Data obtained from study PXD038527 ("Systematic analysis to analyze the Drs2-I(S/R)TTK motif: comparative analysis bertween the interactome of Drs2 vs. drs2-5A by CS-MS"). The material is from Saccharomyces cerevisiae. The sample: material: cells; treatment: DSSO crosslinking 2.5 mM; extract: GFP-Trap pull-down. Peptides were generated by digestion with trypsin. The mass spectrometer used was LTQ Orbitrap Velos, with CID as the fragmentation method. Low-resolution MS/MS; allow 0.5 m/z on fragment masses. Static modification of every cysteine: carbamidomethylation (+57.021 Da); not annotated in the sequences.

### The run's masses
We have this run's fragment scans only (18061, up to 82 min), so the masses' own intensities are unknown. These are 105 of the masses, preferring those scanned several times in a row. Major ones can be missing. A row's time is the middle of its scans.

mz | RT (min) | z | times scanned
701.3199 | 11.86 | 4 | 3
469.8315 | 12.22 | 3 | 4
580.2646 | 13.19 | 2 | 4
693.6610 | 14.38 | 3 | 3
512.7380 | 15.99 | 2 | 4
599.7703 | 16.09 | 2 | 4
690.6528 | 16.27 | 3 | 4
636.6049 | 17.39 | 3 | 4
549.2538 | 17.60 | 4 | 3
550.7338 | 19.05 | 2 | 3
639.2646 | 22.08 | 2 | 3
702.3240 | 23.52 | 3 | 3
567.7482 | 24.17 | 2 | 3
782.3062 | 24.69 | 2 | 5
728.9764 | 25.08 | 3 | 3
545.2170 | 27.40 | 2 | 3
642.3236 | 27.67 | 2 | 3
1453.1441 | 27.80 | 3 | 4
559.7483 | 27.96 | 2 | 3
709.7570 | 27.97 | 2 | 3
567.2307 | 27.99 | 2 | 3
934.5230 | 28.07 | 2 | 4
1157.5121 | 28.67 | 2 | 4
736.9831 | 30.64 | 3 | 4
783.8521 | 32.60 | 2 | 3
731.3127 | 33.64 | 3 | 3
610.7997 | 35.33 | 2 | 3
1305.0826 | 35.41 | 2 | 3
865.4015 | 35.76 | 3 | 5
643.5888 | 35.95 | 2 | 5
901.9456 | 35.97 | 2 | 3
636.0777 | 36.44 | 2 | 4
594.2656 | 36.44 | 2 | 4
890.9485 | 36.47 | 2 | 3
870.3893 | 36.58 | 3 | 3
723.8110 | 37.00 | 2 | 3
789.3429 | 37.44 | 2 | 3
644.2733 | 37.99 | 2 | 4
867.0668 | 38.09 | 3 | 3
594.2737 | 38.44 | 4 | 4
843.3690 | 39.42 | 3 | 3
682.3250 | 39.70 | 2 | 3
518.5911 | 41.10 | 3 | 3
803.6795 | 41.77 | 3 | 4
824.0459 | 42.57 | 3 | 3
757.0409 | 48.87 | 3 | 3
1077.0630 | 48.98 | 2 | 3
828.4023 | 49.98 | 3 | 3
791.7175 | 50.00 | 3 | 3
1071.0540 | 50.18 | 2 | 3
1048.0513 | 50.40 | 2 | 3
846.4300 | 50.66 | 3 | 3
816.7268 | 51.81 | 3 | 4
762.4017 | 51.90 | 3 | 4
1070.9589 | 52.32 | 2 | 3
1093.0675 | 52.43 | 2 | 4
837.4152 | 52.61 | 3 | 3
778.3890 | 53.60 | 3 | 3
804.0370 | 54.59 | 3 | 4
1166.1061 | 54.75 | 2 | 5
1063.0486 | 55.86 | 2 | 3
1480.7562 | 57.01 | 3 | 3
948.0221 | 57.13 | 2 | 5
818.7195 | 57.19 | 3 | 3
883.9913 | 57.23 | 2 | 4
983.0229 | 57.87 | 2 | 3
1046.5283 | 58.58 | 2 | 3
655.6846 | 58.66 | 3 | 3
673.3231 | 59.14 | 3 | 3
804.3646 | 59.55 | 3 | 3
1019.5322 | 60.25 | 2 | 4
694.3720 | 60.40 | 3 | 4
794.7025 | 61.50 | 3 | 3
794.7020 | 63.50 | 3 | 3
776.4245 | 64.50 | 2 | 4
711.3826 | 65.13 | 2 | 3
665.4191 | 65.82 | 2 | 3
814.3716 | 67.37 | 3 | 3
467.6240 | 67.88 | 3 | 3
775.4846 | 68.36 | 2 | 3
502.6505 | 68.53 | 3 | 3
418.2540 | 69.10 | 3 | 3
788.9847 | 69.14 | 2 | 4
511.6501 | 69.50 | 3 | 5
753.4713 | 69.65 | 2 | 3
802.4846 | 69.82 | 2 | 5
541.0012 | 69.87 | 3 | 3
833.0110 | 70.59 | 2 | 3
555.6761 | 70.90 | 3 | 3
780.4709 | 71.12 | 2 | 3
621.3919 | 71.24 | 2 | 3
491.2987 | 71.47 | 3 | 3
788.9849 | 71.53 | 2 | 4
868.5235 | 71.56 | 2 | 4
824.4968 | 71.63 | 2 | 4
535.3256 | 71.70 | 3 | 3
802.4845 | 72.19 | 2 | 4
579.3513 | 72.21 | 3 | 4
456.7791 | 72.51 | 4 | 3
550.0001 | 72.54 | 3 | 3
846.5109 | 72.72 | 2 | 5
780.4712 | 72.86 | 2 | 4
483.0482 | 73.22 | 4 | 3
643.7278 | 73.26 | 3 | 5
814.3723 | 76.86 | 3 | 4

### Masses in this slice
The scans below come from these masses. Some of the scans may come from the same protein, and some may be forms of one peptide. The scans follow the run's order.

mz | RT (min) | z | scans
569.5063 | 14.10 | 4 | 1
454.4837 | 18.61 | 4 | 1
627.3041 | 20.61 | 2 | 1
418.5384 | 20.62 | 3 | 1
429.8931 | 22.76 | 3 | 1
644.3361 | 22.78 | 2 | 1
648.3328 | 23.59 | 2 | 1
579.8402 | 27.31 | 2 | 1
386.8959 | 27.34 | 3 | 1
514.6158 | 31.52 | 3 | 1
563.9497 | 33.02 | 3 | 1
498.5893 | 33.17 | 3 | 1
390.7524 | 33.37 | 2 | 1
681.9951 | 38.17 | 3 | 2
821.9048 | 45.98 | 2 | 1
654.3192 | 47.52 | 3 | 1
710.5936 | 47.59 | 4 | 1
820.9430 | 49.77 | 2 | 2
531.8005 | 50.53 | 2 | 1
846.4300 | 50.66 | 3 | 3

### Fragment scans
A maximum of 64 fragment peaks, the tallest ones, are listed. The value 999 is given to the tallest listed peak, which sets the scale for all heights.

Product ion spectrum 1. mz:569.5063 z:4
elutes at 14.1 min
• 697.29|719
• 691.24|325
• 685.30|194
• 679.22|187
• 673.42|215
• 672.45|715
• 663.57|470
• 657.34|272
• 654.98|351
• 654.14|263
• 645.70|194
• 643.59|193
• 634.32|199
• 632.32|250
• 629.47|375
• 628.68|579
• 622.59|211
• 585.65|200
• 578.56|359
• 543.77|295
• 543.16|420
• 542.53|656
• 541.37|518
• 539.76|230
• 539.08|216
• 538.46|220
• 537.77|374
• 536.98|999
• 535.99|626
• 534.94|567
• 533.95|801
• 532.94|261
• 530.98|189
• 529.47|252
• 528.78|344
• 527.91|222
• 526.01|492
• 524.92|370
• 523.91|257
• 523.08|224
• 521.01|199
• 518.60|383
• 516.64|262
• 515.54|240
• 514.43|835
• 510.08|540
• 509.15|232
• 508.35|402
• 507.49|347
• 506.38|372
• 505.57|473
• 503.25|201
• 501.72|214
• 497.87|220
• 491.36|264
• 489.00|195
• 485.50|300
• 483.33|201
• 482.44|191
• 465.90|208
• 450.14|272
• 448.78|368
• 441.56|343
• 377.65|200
Interpreted peaks: 503.25 -> b5, 632.32 -> b6, 672.45 -> y11^2+
Proposed peptide: DATSQEN[+0.9840]GQSTQQQQPPHHR - 85%
From: RNA-binding protein SRO9 (SRO9, P25567)

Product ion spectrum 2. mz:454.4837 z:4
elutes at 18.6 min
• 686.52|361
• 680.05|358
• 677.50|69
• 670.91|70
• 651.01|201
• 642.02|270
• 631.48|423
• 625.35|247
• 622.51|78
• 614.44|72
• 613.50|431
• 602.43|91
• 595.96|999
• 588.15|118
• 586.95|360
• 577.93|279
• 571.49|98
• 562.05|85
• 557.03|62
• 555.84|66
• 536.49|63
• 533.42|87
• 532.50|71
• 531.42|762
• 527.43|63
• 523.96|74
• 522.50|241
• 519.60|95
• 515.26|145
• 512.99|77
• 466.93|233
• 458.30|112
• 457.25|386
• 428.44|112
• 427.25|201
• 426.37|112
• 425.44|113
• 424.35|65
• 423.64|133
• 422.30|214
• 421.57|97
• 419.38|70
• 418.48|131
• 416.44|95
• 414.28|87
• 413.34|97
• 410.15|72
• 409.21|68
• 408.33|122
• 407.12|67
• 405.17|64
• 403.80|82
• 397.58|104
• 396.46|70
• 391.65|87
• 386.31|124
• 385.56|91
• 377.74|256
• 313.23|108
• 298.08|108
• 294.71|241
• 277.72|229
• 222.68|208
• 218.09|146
Interpreted peaks: 218.09 -> y2, 313.23 -> b6^2+, 377.74 -> b7^2+, 386.31 -> b3, 416.44 -> y8^2+, 427.25 -> y4-NH3, 457.25 -> b4, 458.30 -> b4 isotope, 466.93 -> y9^2+, 515.26 -> y5, 531.42 -> y10^2+, 595.96 -> y11^2+, 602.43 -> y6, 625.35 -> b6, 631.48 -> y12^2+, 651.01 -> b12^2+, 680.05 -> y13^2+, 686.52 -> b13^2+
Proposed peptide: KQEAPAEETKTSAPEAK - 99%
From: Dihydrolipoyllysine-residue acetyltransferase component of pyruvate dehydrogenase complex, mitochondrial (LAT1, P12695)

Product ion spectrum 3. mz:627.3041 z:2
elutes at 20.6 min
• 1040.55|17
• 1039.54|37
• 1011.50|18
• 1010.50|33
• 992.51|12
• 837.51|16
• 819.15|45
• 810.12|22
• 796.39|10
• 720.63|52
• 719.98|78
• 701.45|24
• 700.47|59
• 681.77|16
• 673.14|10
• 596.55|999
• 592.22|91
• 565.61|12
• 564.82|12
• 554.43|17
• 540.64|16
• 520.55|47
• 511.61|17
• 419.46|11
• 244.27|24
Interpreted peaks: 244.27 -> y2, 520.55 -> y9^2+, 554.43 -> b5, 700.47 -> y6, 701.45 -> y6 isotope, 992.51 -> b9-H2O, 1010.50 -> b9, 1011.50 -> b9 isotope, 1039.54 -> y9, 1040.55 -> y9 isotope
Proposed peptide: TISDHPETEPK - 90%
From: Alpha-glucosidase MAL32 (MAL32, P38158) (or a close relative)

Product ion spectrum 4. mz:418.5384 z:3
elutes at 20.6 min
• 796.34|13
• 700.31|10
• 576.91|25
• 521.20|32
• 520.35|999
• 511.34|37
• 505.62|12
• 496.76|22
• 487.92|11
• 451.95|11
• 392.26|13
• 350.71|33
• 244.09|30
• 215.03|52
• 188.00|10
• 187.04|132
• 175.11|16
Same neutral mass as scan 3, in a different charge state and at about the same time. Recurring here: that scan's y2, y6 and y9^2+.
Interpreted peaks: 187.04 -> a2 or y3^2+, 215.03 -> b2, 244.09 -> y2, 350.71 -> y6^2+, 496.76 -> b9-H2O^2+, 511.34 -> y9-H2O^2+, 520.35 -> y9^2+, 576.91 -> y10^2+, 700.31 -> y6
Proposed peptide: TISDHPETEPK - 99%
From: Alpha-glucosidase MAL32 (MAL32, P38158) (or a close relative)

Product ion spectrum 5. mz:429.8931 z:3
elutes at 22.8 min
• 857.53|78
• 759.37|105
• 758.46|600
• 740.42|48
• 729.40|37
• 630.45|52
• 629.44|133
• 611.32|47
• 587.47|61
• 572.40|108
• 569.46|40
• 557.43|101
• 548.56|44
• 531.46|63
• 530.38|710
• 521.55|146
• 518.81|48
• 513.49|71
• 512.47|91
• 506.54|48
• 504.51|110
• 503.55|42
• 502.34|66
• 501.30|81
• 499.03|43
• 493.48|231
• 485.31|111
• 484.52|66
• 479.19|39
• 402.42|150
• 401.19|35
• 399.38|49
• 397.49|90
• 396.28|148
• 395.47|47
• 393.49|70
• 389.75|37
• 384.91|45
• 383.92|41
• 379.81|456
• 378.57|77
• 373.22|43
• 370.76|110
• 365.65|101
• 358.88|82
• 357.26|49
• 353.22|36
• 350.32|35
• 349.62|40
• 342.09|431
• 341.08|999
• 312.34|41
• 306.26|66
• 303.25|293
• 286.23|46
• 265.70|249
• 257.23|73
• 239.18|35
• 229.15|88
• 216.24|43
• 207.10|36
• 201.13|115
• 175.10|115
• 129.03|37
Interpreted peaks: 175.10 -> y1, 201.13 -> a2, 229.15 -> b2, 265.70 -> y4^2+, 286.23 -> y2-NH3, 303.25 -> y2, 357.26 -> b3, 358.88 -> y6^2+, 370.76 -> b8-H2O^2+, 379.81 -> b8^2+, 396.28 -> b4-H2O, 402.42 -> y7^2+, 485.31 -> b5, 493.48 -> b10^2+, 521.55 -> y10-H2O^2+, 530.38 -> y4, 531.46 -> y4 isotope, 557.43 -> b11^2+, 572.40 -> b6, 629.44 -> b7, 630.45 -> b7 isotope, 740.42 -> b8-H2O, 758.46 -> b8, 759.37 -> b8 isotope, 857.53 -> b9
Proposed peptide: DLKGASGEVQQR - 99%
From: Phospholipid-transporting ATPase DNF1 (DNF1, P32660)

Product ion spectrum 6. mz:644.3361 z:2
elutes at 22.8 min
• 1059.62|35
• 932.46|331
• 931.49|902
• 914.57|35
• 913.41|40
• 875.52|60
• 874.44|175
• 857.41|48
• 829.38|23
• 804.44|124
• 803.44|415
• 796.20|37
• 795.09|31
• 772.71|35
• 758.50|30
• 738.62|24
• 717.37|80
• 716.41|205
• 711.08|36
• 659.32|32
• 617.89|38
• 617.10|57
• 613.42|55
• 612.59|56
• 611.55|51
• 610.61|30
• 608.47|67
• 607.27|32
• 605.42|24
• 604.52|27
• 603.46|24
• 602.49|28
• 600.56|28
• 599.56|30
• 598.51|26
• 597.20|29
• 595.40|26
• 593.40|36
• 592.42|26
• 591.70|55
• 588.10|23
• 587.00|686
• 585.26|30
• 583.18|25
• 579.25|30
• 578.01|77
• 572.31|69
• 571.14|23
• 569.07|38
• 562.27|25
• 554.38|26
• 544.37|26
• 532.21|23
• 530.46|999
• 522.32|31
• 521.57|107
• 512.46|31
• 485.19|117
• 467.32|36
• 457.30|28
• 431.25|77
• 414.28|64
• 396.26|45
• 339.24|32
The same neutral mass as scan 5, at another charge and at about the same time. Shared peaks include that scan's b5, b6 and b8.
Interpreted peaks: 339.24 -> b3-H2O, 396.26 -> b4-H2O, 431.25 -> y3, 457.30 -> a5, 467.32 -> b5-H2O, 485.19 -> b5, 521.57 -> y10-H2O^2+, 530.46 -> y4 or y10^2+, 544.37 -> a6, 554.38 -> b6-H2O, 572.31 -> b6, 587.00 -> y11^2+, 659.32 -> y5, 716.41 -> y6, 717.37 -> y6 isotope, 758.50 -> b8, 803.44 -> y7, 804.44 -> y7 isotope, 874.44 -> y8, 875.52 -> y8 isotope, 931.49 -> y9, 932.46 -> y9 isotope, 1059.62 -> y10
Proposed peptide: DLKGASGEVQQR - 99%
From: Phospholipid-transporting ATPase DNF1 (DNF1, P32660)

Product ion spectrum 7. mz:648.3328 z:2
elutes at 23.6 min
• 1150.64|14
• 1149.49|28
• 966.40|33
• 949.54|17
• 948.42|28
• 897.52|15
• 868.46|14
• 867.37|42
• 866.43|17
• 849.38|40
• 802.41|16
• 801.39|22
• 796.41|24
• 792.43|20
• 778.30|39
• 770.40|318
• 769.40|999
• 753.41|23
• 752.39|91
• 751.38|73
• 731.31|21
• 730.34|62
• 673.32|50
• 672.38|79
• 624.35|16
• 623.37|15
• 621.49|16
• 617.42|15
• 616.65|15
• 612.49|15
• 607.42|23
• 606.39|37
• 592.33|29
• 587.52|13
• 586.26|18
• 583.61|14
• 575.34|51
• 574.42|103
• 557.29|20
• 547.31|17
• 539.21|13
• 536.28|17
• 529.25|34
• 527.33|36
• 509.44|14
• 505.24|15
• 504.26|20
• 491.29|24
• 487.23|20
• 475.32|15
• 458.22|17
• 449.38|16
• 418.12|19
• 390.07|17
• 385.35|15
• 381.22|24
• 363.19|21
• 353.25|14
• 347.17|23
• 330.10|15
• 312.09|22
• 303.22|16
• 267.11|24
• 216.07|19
Interpreted peaks: 312.09 -> b3, 381.22 -> b4-H2O, 527.33 -> b5, 557.29 -> y5-H2O, 606.39 -> b6-H2O, 672.38 -> y6, 751.38 -> y7-H2O, 752.39 -> y7-NH3, 753.41 -> y7-NH3 isotope, 769.40 -> y7, 770.40 -> y7 isotope, 1149.49 -> b11, 1150.64 -> b11 isotope
Proposed peptide: [-17.0265]-QLSSKPPANNEK - 99%
From: Protein EMP47 (EMP47, P43555)

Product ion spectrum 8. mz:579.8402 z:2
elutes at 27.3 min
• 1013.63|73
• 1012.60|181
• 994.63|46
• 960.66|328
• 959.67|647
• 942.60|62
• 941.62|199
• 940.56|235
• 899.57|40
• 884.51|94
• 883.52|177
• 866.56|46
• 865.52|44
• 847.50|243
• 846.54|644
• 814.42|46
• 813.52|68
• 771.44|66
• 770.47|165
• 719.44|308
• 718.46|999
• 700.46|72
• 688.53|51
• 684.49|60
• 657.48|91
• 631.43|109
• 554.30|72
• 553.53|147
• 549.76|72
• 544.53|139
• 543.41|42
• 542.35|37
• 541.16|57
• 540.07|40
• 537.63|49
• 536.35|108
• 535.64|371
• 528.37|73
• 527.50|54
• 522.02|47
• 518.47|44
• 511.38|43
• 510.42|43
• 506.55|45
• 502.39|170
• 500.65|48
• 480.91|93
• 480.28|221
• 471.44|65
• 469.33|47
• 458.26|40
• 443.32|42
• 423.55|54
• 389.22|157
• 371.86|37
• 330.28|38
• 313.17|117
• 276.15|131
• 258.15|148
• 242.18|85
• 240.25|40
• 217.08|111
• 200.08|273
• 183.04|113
Interpreted peaks: 183.04 -> b2-NH3, 200.08 -> b2, 258.15 -> y2-H2O, 276.15 -> y2, 313.17 -> b3, 389.22 -> y3, 480.28 -> y8^2+, 502.39 -> y4, 510.42 -> b5-H2O, 528.37 -> b5, 544.53 -> y9^2+, 631.43 -> y5, 657.48 -> b6, 700.46 -> y6-H2O, 718.46 -> y6, 719.44 -> y6 isotope, 770.47 -> b7, 771.44 -> b7 isotope, 846.54 -> y7, 847.50 -> y7 isotope, 865.52 -> b8-H2O, 866.56 -> b8-NH3, 883.52 -> b8, 884.51 -> b8 isotope, 959.67 -> y8, 960.66 -> y8 isotope, 994.63 -> b9-H2O, 1012.60 -> b9, 1013.63 -> b9 isotope
Proposed peptide: AQLKSEIIEK - 99%
From: S-adenosylmethionine synthase 1 (SAM1, P10659)

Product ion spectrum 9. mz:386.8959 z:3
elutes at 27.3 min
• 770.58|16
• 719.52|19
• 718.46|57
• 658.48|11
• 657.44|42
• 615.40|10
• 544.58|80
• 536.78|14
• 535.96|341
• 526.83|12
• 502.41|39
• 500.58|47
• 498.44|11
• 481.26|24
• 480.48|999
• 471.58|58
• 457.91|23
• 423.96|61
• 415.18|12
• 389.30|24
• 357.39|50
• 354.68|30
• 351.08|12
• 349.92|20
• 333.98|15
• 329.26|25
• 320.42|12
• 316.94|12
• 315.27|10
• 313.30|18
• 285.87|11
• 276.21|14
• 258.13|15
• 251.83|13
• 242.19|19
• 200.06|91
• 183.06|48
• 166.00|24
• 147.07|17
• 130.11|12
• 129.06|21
The same neutral mass as scan 8, at another charge and at about the same time. Recurring here: scan 8's b2, b6, y3, y4, y6, y8^2+ and y9^2+.
Interpreted peaks: 183.06 -> b2-NH3, 200.06 -> b2, 329.26 -> b6^2+, 389.30 -> y3, 423.96 -> y7^2+, 480.48 -> y8^2+, 502.41 -> y4, 544.58 -> y9^2+, 657.44 -> b6, 658.48 -> b6 isotope, 718.46 -> y6, 719.52 -> y6 isotope
Proposed peptide: AQLKSEIIEK - 99%
From: S-adenosylmethionine synthase 1 (SAM1, P10659)

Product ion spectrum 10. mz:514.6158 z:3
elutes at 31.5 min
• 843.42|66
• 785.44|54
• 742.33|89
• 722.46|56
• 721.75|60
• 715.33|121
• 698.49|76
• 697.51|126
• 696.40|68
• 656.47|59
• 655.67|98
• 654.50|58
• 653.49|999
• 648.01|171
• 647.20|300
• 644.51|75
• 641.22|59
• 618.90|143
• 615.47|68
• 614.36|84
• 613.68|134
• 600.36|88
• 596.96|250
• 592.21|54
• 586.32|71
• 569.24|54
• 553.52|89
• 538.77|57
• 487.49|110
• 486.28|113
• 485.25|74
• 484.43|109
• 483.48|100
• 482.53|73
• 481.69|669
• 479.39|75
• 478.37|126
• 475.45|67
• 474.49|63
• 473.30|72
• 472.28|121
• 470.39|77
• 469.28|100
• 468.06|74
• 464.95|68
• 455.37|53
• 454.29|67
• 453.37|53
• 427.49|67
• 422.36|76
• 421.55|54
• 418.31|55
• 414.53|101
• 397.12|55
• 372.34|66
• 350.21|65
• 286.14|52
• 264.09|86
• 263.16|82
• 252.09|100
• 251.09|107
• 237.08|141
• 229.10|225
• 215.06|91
Interpreted peaks: 237.08 -> b2, 414.53 -> b7^2+, 422.36 -> y7^2+, 454.29 -> y4-H2O, 472.28 -> y4, 481.69 -> y12^3+, 553.52 -> y9^2+, 586.32 -> y5, 596.96 -> y10^2+, 600.36 -> b5, 653.49 -> y11^2+, 715.33 -> y6, 843.42 -> y7
Proposed peptide: VHLSYVKENPVEK - 99%
From: PMA1 stabilization in the Golgi protein 1 (PSG1, P36081)

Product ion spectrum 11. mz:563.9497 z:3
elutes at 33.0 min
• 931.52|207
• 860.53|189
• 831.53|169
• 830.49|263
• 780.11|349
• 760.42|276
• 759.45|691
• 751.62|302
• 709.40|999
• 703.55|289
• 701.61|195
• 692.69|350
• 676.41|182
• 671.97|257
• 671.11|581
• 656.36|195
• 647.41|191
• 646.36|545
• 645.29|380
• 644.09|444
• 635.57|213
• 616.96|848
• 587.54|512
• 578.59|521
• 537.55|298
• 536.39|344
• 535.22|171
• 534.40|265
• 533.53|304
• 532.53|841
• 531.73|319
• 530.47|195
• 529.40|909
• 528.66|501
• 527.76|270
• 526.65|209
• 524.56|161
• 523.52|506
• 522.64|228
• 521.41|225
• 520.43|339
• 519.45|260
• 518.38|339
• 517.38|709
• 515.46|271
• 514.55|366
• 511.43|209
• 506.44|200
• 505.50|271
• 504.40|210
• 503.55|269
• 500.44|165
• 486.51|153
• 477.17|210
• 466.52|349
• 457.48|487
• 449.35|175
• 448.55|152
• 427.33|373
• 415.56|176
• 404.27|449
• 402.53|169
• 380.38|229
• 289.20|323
Interpreted peaks: 289.20 -> y2, 380.38 -> b6^2+ or y6^2+, 404.27 -> y3, 466.52 -> y8^2+ or b8^2+, 517.38 -> y4, 523.52 -> b9^2+, 587.54 -> b10^2+, 644.09 -> b11^2+, 646.36 -> b5, 647.41 -> b5 isotope, 701.61 -> b12^2+, 759.45 -> y6 or b6, 830.49 -> b7, 831.53 -> b7 isotope, 860.53 -> y7, 931.52 -> y8 or b8
Proposed peptide: TREQMIATNQLDNR - 99%
From: Phospholipid-transporting ATPase DNF1 (DNF1, P32660)

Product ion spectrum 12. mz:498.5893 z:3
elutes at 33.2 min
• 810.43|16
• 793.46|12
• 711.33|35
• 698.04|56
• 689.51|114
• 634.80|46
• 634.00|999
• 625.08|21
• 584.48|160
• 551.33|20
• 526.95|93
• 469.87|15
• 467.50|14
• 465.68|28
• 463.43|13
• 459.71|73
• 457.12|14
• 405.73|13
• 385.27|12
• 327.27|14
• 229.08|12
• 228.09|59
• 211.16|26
Interpreted peaks: 211.16 -> b2-NH3, 228.09 -> b2, 327.27 -> b3, 465.68 -> y11^3+, 526.95 -> y8^2+, 551.33 -> y4, 584.48 -> y9^2+, 625.08 -> y10-H2O^2+, 634.00 -> y10^2+, 698.04 -> y11^2+, 711.33 -> y5, 810.43 -> y6
Proposed peptide: VQVDNKVCFQTR - 99%
From: Protein EMP47 (EMP47, P43555)

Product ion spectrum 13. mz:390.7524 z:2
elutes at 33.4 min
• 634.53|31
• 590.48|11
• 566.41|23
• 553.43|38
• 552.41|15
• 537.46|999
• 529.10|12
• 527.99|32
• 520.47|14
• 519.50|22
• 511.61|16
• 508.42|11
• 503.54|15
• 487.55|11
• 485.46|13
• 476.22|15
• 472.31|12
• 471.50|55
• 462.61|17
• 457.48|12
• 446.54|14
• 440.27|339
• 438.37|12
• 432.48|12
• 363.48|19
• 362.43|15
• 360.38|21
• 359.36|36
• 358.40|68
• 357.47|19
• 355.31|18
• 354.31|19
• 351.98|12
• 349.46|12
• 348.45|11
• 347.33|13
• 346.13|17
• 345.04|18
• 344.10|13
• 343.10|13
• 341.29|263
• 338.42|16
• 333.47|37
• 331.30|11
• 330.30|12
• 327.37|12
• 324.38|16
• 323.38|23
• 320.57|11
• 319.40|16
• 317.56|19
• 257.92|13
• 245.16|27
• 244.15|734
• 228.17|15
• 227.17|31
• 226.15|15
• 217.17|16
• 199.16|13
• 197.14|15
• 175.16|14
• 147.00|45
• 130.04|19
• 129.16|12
Interpreted peaks: 147.00 -> y1, 227.17 -> y2-NH3, 244.15 -> y2, 323.38 -> b3-H2O, 341.29 -> b3, 440.27 -> y4, 519.50 -> b5-H2O, 537.46 -> b5, 553.43 -> y5
Proposed peptide: QVIPVPK - 98%
From: CWF19-like protein DRN1 (DRN1, P53255)

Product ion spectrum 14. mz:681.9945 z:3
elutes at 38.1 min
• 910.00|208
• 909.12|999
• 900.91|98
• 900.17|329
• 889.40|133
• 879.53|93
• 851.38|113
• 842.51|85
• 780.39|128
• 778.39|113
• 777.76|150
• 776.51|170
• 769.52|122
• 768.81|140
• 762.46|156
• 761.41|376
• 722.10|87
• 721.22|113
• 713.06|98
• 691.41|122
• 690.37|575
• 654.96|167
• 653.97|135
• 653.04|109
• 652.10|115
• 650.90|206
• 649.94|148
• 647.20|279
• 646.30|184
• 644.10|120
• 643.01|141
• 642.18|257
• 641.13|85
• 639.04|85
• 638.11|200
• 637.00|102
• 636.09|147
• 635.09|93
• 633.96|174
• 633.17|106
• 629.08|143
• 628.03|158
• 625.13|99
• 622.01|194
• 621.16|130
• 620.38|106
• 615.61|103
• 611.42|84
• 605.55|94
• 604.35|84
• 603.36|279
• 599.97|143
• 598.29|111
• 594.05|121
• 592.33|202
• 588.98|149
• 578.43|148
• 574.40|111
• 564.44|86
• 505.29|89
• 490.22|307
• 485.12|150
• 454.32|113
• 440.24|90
Interpreted peaks: 440.24 -> b4, 490.22 -> y4, 578.43 -> b10^2+, 588.98 -> y11^2+, 603.36 -> y5, 604.35 -> y5 isotope, 690.37 -> y6, 691.41 -> y6 isotope, 761.41 -> y7, 762.46 -> y7 isotope, 842.51 -> b15^2+, 889.40 -> y8, 900.17 -> y16-H2O^2+, 909.12 -> y16^2+
Proposed peptide: KVPN[+0.9840]NWQTGEQASLEEGR - 60%; or KVPNN[+0.9840]WQTGEQASLEEGR - 30%; or KVPNNWQ[+0.9840]TGEQASLEEGR - 5%
These differ only in where the modification sits.
From: Protein EMP47 (EMP47, P43555)

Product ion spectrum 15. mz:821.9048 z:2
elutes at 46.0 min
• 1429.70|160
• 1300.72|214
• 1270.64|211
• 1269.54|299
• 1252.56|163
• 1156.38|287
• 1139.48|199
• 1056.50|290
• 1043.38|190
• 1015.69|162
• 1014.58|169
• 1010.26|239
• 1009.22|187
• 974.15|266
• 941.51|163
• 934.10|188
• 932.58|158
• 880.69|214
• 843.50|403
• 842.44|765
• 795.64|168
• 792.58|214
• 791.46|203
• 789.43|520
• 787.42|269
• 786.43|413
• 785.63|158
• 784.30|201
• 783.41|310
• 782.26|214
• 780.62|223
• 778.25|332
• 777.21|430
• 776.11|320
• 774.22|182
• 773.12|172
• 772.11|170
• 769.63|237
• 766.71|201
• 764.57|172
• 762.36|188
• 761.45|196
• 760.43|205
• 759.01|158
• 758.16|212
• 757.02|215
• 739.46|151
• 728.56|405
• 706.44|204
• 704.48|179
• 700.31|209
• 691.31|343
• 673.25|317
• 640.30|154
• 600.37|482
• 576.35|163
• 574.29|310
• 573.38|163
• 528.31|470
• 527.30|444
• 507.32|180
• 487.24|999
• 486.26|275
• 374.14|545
Interpreted peaks: 374.14 -> y3, 487.24 -> y4, 600.37 -> y5, 728.56 -> y6, 842.44 -> y7, 843.50 -> y7 isotope, 941.51 -> y8, 1043.38 -> b9, 1056.50 -> y9, 1139.48 -> b10-NH3, 1156.38 -> b10, 1252.56 -> b11-NH3, 1269.54 -> b11, 1270.64 -> b11 isotope, 1300.72 -> y11, 1429.70 -> y12
Proposed peptide: NVEDEDVNQIIQAR - 99%
From: Probable phospholipid-transporting ATPase DNF3 (DNF3, Q12674)

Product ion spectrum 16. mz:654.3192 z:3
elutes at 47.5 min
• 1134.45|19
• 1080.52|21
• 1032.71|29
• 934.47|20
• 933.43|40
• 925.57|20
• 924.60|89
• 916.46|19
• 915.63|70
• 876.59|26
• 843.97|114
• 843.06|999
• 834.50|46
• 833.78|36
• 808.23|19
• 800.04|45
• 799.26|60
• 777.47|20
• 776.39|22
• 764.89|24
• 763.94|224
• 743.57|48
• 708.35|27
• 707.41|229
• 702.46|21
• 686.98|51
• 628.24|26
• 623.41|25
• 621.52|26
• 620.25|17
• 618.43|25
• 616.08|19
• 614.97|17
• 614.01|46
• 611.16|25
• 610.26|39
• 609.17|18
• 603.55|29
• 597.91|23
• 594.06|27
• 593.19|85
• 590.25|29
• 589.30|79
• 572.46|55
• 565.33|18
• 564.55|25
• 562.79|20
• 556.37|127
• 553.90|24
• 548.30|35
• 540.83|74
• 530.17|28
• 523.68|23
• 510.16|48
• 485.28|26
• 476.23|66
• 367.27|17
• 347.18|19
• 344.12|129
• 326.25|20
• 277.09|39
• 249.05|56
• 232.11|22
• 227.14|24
Interpreted peaks: 232.11 -> y2, 277.09 -> b2, 476.23 -> y4, 548.30 -> b5, 589.30 -> y5, 590.25 -> y5 isotope, 593.19 -> y10^2+, 686.98 -> b12^2+, 702.46 -> y6, 707.41 -> y12^2+, 743.57 -> b13^2+, 763.94 -> y13^2+, 776.39 -> b7, 843.06 -> y15^2+, 924.60 -> y16^2+
Proposed peptide: IYSALIDGHCEILEN[+0.9840]GR - 98%
From: 1,3-beta-glucan synthase component GSC2 (GSC2, P40989)

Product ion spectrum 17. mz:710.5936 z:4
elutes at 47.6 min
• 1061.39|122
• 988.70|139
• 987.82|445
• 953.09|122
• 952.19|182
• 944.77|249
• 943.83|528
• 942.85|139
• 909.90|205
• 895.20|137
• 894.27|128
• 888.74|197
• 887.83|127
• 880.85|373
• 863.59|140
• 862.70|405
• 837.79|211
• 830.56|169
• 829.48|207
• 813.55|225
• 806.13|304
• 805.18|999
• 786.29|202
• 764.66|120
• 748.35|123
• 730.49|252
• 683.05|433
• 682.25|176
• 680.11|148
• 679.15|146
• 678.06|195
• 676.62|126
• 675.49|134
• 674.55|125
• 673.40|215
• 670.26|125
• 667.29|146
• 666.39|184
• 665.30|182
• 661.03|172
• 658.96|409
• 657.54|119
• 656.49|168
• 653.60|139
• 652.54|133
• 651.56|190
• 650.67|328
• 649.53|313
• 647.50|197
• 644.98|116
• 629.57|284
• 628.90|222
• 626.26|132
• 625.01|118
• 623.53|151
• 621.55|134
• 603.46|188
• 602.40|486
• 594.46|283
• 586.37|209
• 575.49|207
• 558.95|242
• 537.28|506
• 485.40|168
Interpreted peaks: 537.28 -> y14^3+, 658.96 -> y17^3+, 748.35 -> y6, 862.70 -> y15^2+, 880.85 -> y23^3+, 987.82 -> y17^2+
Proposed peptide: LSNSSDNFSYDPLTGHIN[+0.9840]KPQFQTK - 25%; or LSN[+0.9840]SSDNFSYDPLTGHINKPQFQTK - 20%; or LSNSSDN[+0.9840]FSYDPLTGHINKPQFQTK - 20%
These differ only in where the modification sits.
From: ER membrane protein complex subunit 1 (EMC1, P25574), if the peptide is right

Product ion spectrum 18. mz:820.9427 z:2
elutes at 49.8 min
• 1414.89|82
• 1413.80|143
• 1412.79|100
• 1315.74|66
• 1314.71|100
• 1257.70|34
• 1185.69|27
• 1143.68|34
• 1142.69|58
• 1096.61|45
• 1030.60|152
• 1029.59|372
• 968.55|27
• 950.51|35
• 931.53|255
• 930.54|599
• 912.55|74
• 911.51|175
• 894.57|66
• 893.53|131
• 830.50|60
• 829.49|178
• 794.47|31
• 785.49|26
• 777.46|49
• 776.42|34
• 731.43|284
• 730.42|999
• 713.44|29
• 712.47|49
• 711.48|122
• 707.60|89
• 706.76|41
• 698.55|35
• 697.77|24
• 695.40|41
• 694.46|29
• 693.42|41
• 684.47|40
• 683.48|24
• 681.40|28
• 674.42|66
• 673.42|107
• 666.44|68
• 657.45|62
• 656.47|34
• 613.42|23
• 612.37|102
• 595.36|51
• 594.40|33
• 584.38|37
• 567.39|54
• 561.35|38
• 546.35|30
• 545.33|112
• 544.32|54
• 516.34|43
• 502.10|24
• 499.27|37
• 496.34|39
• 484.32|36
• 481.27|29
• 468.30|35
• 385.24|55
Interpreted peaks: 385.24 -> y3, 481.27 -> b5-H2O, 499.27 -> b5, 545.33 -> y4, 546.35 -> y4 isotope, 584.38 -> a6, 594.40 -> b6-H2O, 595.36 -> b6-NH3, 612.37 -> b6, 613.42 -> b6 isotope, 673.42 -> y5, 683.48 -> a7, 693.42 -> b7-H2O, 707.60 -> y13^2+, 711.48 -> b7, 730.42 -> y6, 731.43 -> y6 isotope, 794.47 -> b8-H2O, 829.49 -> y7, 830.50 -> y7 isotope, 893.53 -> b9-H2O, 911.51 -> b9, 930.54 -> y8, 931.53 -> y8 isotope, 950.51 -> b10-H2O, 968.55 -> b10, 1029.59 -> y9, 1030.60 -> y9 isotope, 1096.61 -> b11, 1142.69 -> y10, 1143.68 -> y10 isotope, 1257.70 -> y11, 1314.71 -> y12, 1315.74 -> y12 isotope, 1412.79 -> b13, 1413.80 -> y13, 1414.89 -> y13 isotope
Proposed peptide: VQVGDIVTVGQCRPI - 99%
From: Small ribosomal subunit protein uS17A (RPS11A, P0CX47)

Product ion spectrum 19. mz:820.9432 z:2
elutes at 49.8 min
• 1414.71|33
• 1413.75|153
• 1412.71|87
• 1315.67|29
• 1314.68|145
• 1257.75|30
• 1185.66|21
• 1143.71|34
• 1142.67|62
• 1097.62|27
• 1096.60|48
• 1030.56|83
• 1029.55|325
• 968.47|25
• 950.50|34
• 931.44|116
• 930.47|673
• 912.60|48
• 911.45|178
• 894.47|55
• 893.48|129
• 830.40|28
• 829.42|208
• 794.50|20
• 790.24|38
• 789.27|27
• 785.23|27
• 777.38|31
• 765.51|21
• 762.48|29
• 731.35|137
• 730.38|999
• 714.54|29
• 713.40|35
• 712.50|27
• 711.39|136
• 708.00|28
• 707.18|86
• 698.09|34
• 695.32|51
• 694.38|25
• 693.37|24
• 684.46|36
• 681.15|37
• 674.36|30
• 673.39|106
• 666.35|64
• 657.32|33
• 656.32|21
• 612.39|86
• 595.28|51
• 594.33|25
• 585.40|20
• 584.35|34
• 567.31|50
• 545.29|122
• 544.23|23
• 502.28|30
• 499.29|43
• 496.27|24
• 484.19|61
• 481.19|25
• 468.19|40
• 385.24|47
The same precursor as scan 18 and at about the same time. The peaks in common include that scan's y6, y7, y8, y9, y10, y11, y12 and y13.
Interpreted peaks: 385.24 -> y3, 481.19 -> b5-H2O, 499.29 -> b5, 545.29 -> y4, 584.35 -> a6, 594.33 -> b6-H2O, 595.28 -> b6-NH3, 612.39 -> b6, 656.32 -> y5-NH3, 673.39 -> y5, 674.36 -> y5 isotope, 693.37 -> b7-H2O, 694.38 -> b7-NH3, 707.18 -> y13^2+ or b13^2+, 711.39 -> b7, 712.50 -> b7 isotope, 713.40 -> y6-NH3, 730.38 -> y6, 731.35 -> y6 isotope, 794.50 -> b8-H2O, 829.42 -> y7, 830.40 -> y7 isotope, 893.48 -> b9-H2O, 911.45 -> b9, 912.60 -> b9 isotope, 930.47 -> y8, 931.44 -> y8 isotope, 950.50 -> b10-H2O, 968.47 -> b10, 1029.55 -> y9, 1030.56 -> y9 isotope, 1096.60 -> b11, 1097.62 -> b11 isotope, 1142.67 -> y10, 1143.71 -> y10 isotope, 1257.75 -> y11, 1314.68 -> y12, 1315.67 -> y12 isotope, 1412.71 -> b13, 1413.75 -> y13, 1414.71 -> y13 isotope
Proposed peptide: VQVGDIVTVGQCRPI - 99%
From: Small ribosomal subunit protein uS17A (RPS11A, P0CX47)

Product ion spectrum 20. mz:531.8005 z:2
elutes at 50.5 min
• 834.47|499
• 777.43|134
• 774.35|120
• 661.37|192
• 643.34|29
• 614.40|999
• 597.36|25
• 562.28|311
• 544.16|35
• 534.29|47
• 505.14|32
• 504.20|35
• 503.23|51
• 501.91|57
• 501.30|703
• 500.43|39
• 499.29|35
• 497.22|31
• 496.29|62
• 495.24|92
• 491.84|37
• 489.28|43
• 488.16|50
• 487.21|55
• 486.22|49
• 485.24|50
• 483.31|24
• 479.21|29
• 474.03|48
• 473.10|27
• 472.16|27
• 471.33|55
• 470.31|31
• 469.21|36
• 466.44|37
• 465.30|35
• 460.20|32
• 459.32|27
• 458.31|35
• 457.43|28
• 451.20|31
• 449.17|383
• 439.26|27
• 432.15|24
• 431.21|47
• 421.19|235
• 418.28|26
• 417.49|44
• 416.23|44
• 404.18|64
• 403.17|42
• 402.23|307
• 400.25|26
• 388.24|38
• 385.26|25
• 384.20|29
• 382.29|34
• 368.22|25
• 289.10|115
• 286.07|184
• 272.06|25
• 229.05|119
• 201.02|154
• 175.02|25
Interpreted peaks: 175.02 -> y1, 201.02 -> a2, 229.05 -> b2, 286.07 -> b3, 289.10 -> y2, 384.20 -> y3-H2O, 402.23 -> y3, 403.17 -> y3 isotope, 421.19 -> a4, 431.21 -> b4-H2O, 449.17 -> b4, 501.30 -> y4, 534.29 -> a5, 544.16 -> b5-H2O, 562.28 -> b5, 597.36 -> y5-NH3, 614.40 -> y5, 643.34 -> b6-H2O, 661.37 -> b6, 774.35 -> b7, 777.43 -> y6, 834.47 -> y7
Proposed peptide: DLGYIVLNR - 99%
From: Probable phospholipid-transporting ATPase DNF3 (DNF3, Q12674)

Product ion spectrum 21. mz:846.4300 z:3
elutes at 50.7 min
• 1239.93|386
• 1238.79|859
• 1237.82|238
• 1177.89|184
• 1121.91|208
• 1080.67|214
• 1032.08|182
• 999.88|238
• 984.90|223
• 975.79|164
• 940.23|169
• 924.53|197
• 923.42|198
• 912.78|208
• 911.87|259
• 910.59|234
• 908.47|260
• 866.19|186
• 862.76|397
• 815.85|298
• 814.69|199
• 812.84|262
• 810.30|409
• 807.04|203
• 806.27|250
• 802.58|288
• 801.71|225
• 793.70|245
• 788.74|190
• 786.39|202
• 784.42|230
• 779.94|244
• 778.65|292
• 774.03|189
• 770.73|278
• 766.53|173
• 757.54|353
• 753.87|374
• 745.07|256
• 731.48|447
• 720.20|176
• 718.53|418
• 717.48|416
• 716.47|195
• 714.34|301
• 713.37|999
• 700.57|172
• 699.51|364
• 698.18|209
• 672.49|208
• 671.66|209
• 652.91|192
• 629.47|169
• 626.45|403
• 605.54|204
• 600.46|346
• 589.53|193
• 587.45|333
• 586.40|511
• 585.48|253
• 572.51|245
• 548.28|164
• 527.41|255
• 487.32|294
Interpreted peaks: none
Proposed peptide: no confident match

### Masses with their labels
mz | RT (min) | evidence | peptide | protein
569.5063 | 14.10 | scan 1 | DATSQEN[+0.9840]GQSTQQQQPPHHR | SRO9
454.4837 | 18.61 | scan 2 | KQEAPAEETKTSAPEAK | LAT1
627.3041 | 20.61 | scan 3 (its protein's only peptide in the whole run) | TISDHPETEPK | MAL32 (or a close relative) (rests on one peptide)
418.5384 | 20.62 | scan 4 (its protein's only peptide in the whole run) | TISDHPETEPK | MAL32 (or a close relative) (rests on one peptide)
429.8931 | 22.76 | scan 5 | DLKGASGEVQQR | DNF1
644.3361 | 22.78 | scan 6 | DLKGASGEVQQR | DNF1
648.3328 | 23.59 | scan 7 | [-17.0265]-QLSSKPPANNEK | EMP47
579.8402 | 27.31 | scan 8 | AQLKSEIIEK | SAM1
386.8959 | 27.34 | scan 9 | AQLKSEIIEK | SAM1
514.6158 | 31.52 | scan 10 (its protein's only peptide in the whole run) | VHLSYVKENPVEK | PSG1 (rests on one peptide)
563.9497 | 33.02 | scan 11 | TREQMIATNQLDNR | DNF1
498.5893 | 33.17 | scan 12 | VQVDNKVCFQTR | EMP47
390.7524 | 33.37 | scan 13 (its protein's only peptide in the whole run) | QVIPVPK | DRN1 (rests on one peptide)
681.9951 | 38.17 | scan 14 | KVPN[+0.9840]NWQTGEQASLEEGR (site uncertain) | EMP47
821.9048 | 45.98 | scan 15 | NVEDEDVNQIIQAR | DNF3
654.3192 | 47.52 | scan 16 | IYSALIDGHCEILEN[+0.9840]GR | GSC2
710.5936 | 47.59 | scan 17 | LSNSSDNFSYDPLTGHIN[+0.9840]KPQFQTK (only a guess) | EMC1, if the peptide is right
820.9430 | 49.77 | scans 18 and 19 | VQVGDIVTVGQCRPI | RPS11A
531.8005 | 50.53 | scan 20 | DLGYIVLNR | DNF3
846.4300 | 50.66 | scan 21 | unknown | -

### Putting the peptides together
- Scans 5, 6 and 11: 2 peptides of Phospholipid-transporting ATPase DNF1 (DNF1, P32660). These scans cover residues 754-765 and 1530-1543 of its 1571 residues.
- Scans 7, 12 and 14: 3 peptides of Protein EMP47 (EMP47, P43555). These scans cover residues 54-71, 206-217 and 347-358 of its 445 residues.
- Scans 15 and 20: 2 peptides of Probable phospholipid-transporting ATPase DNF3 (DNF3, Q12674). These scans cover residues 774-782 and 1638-1651 of its 1656 residues.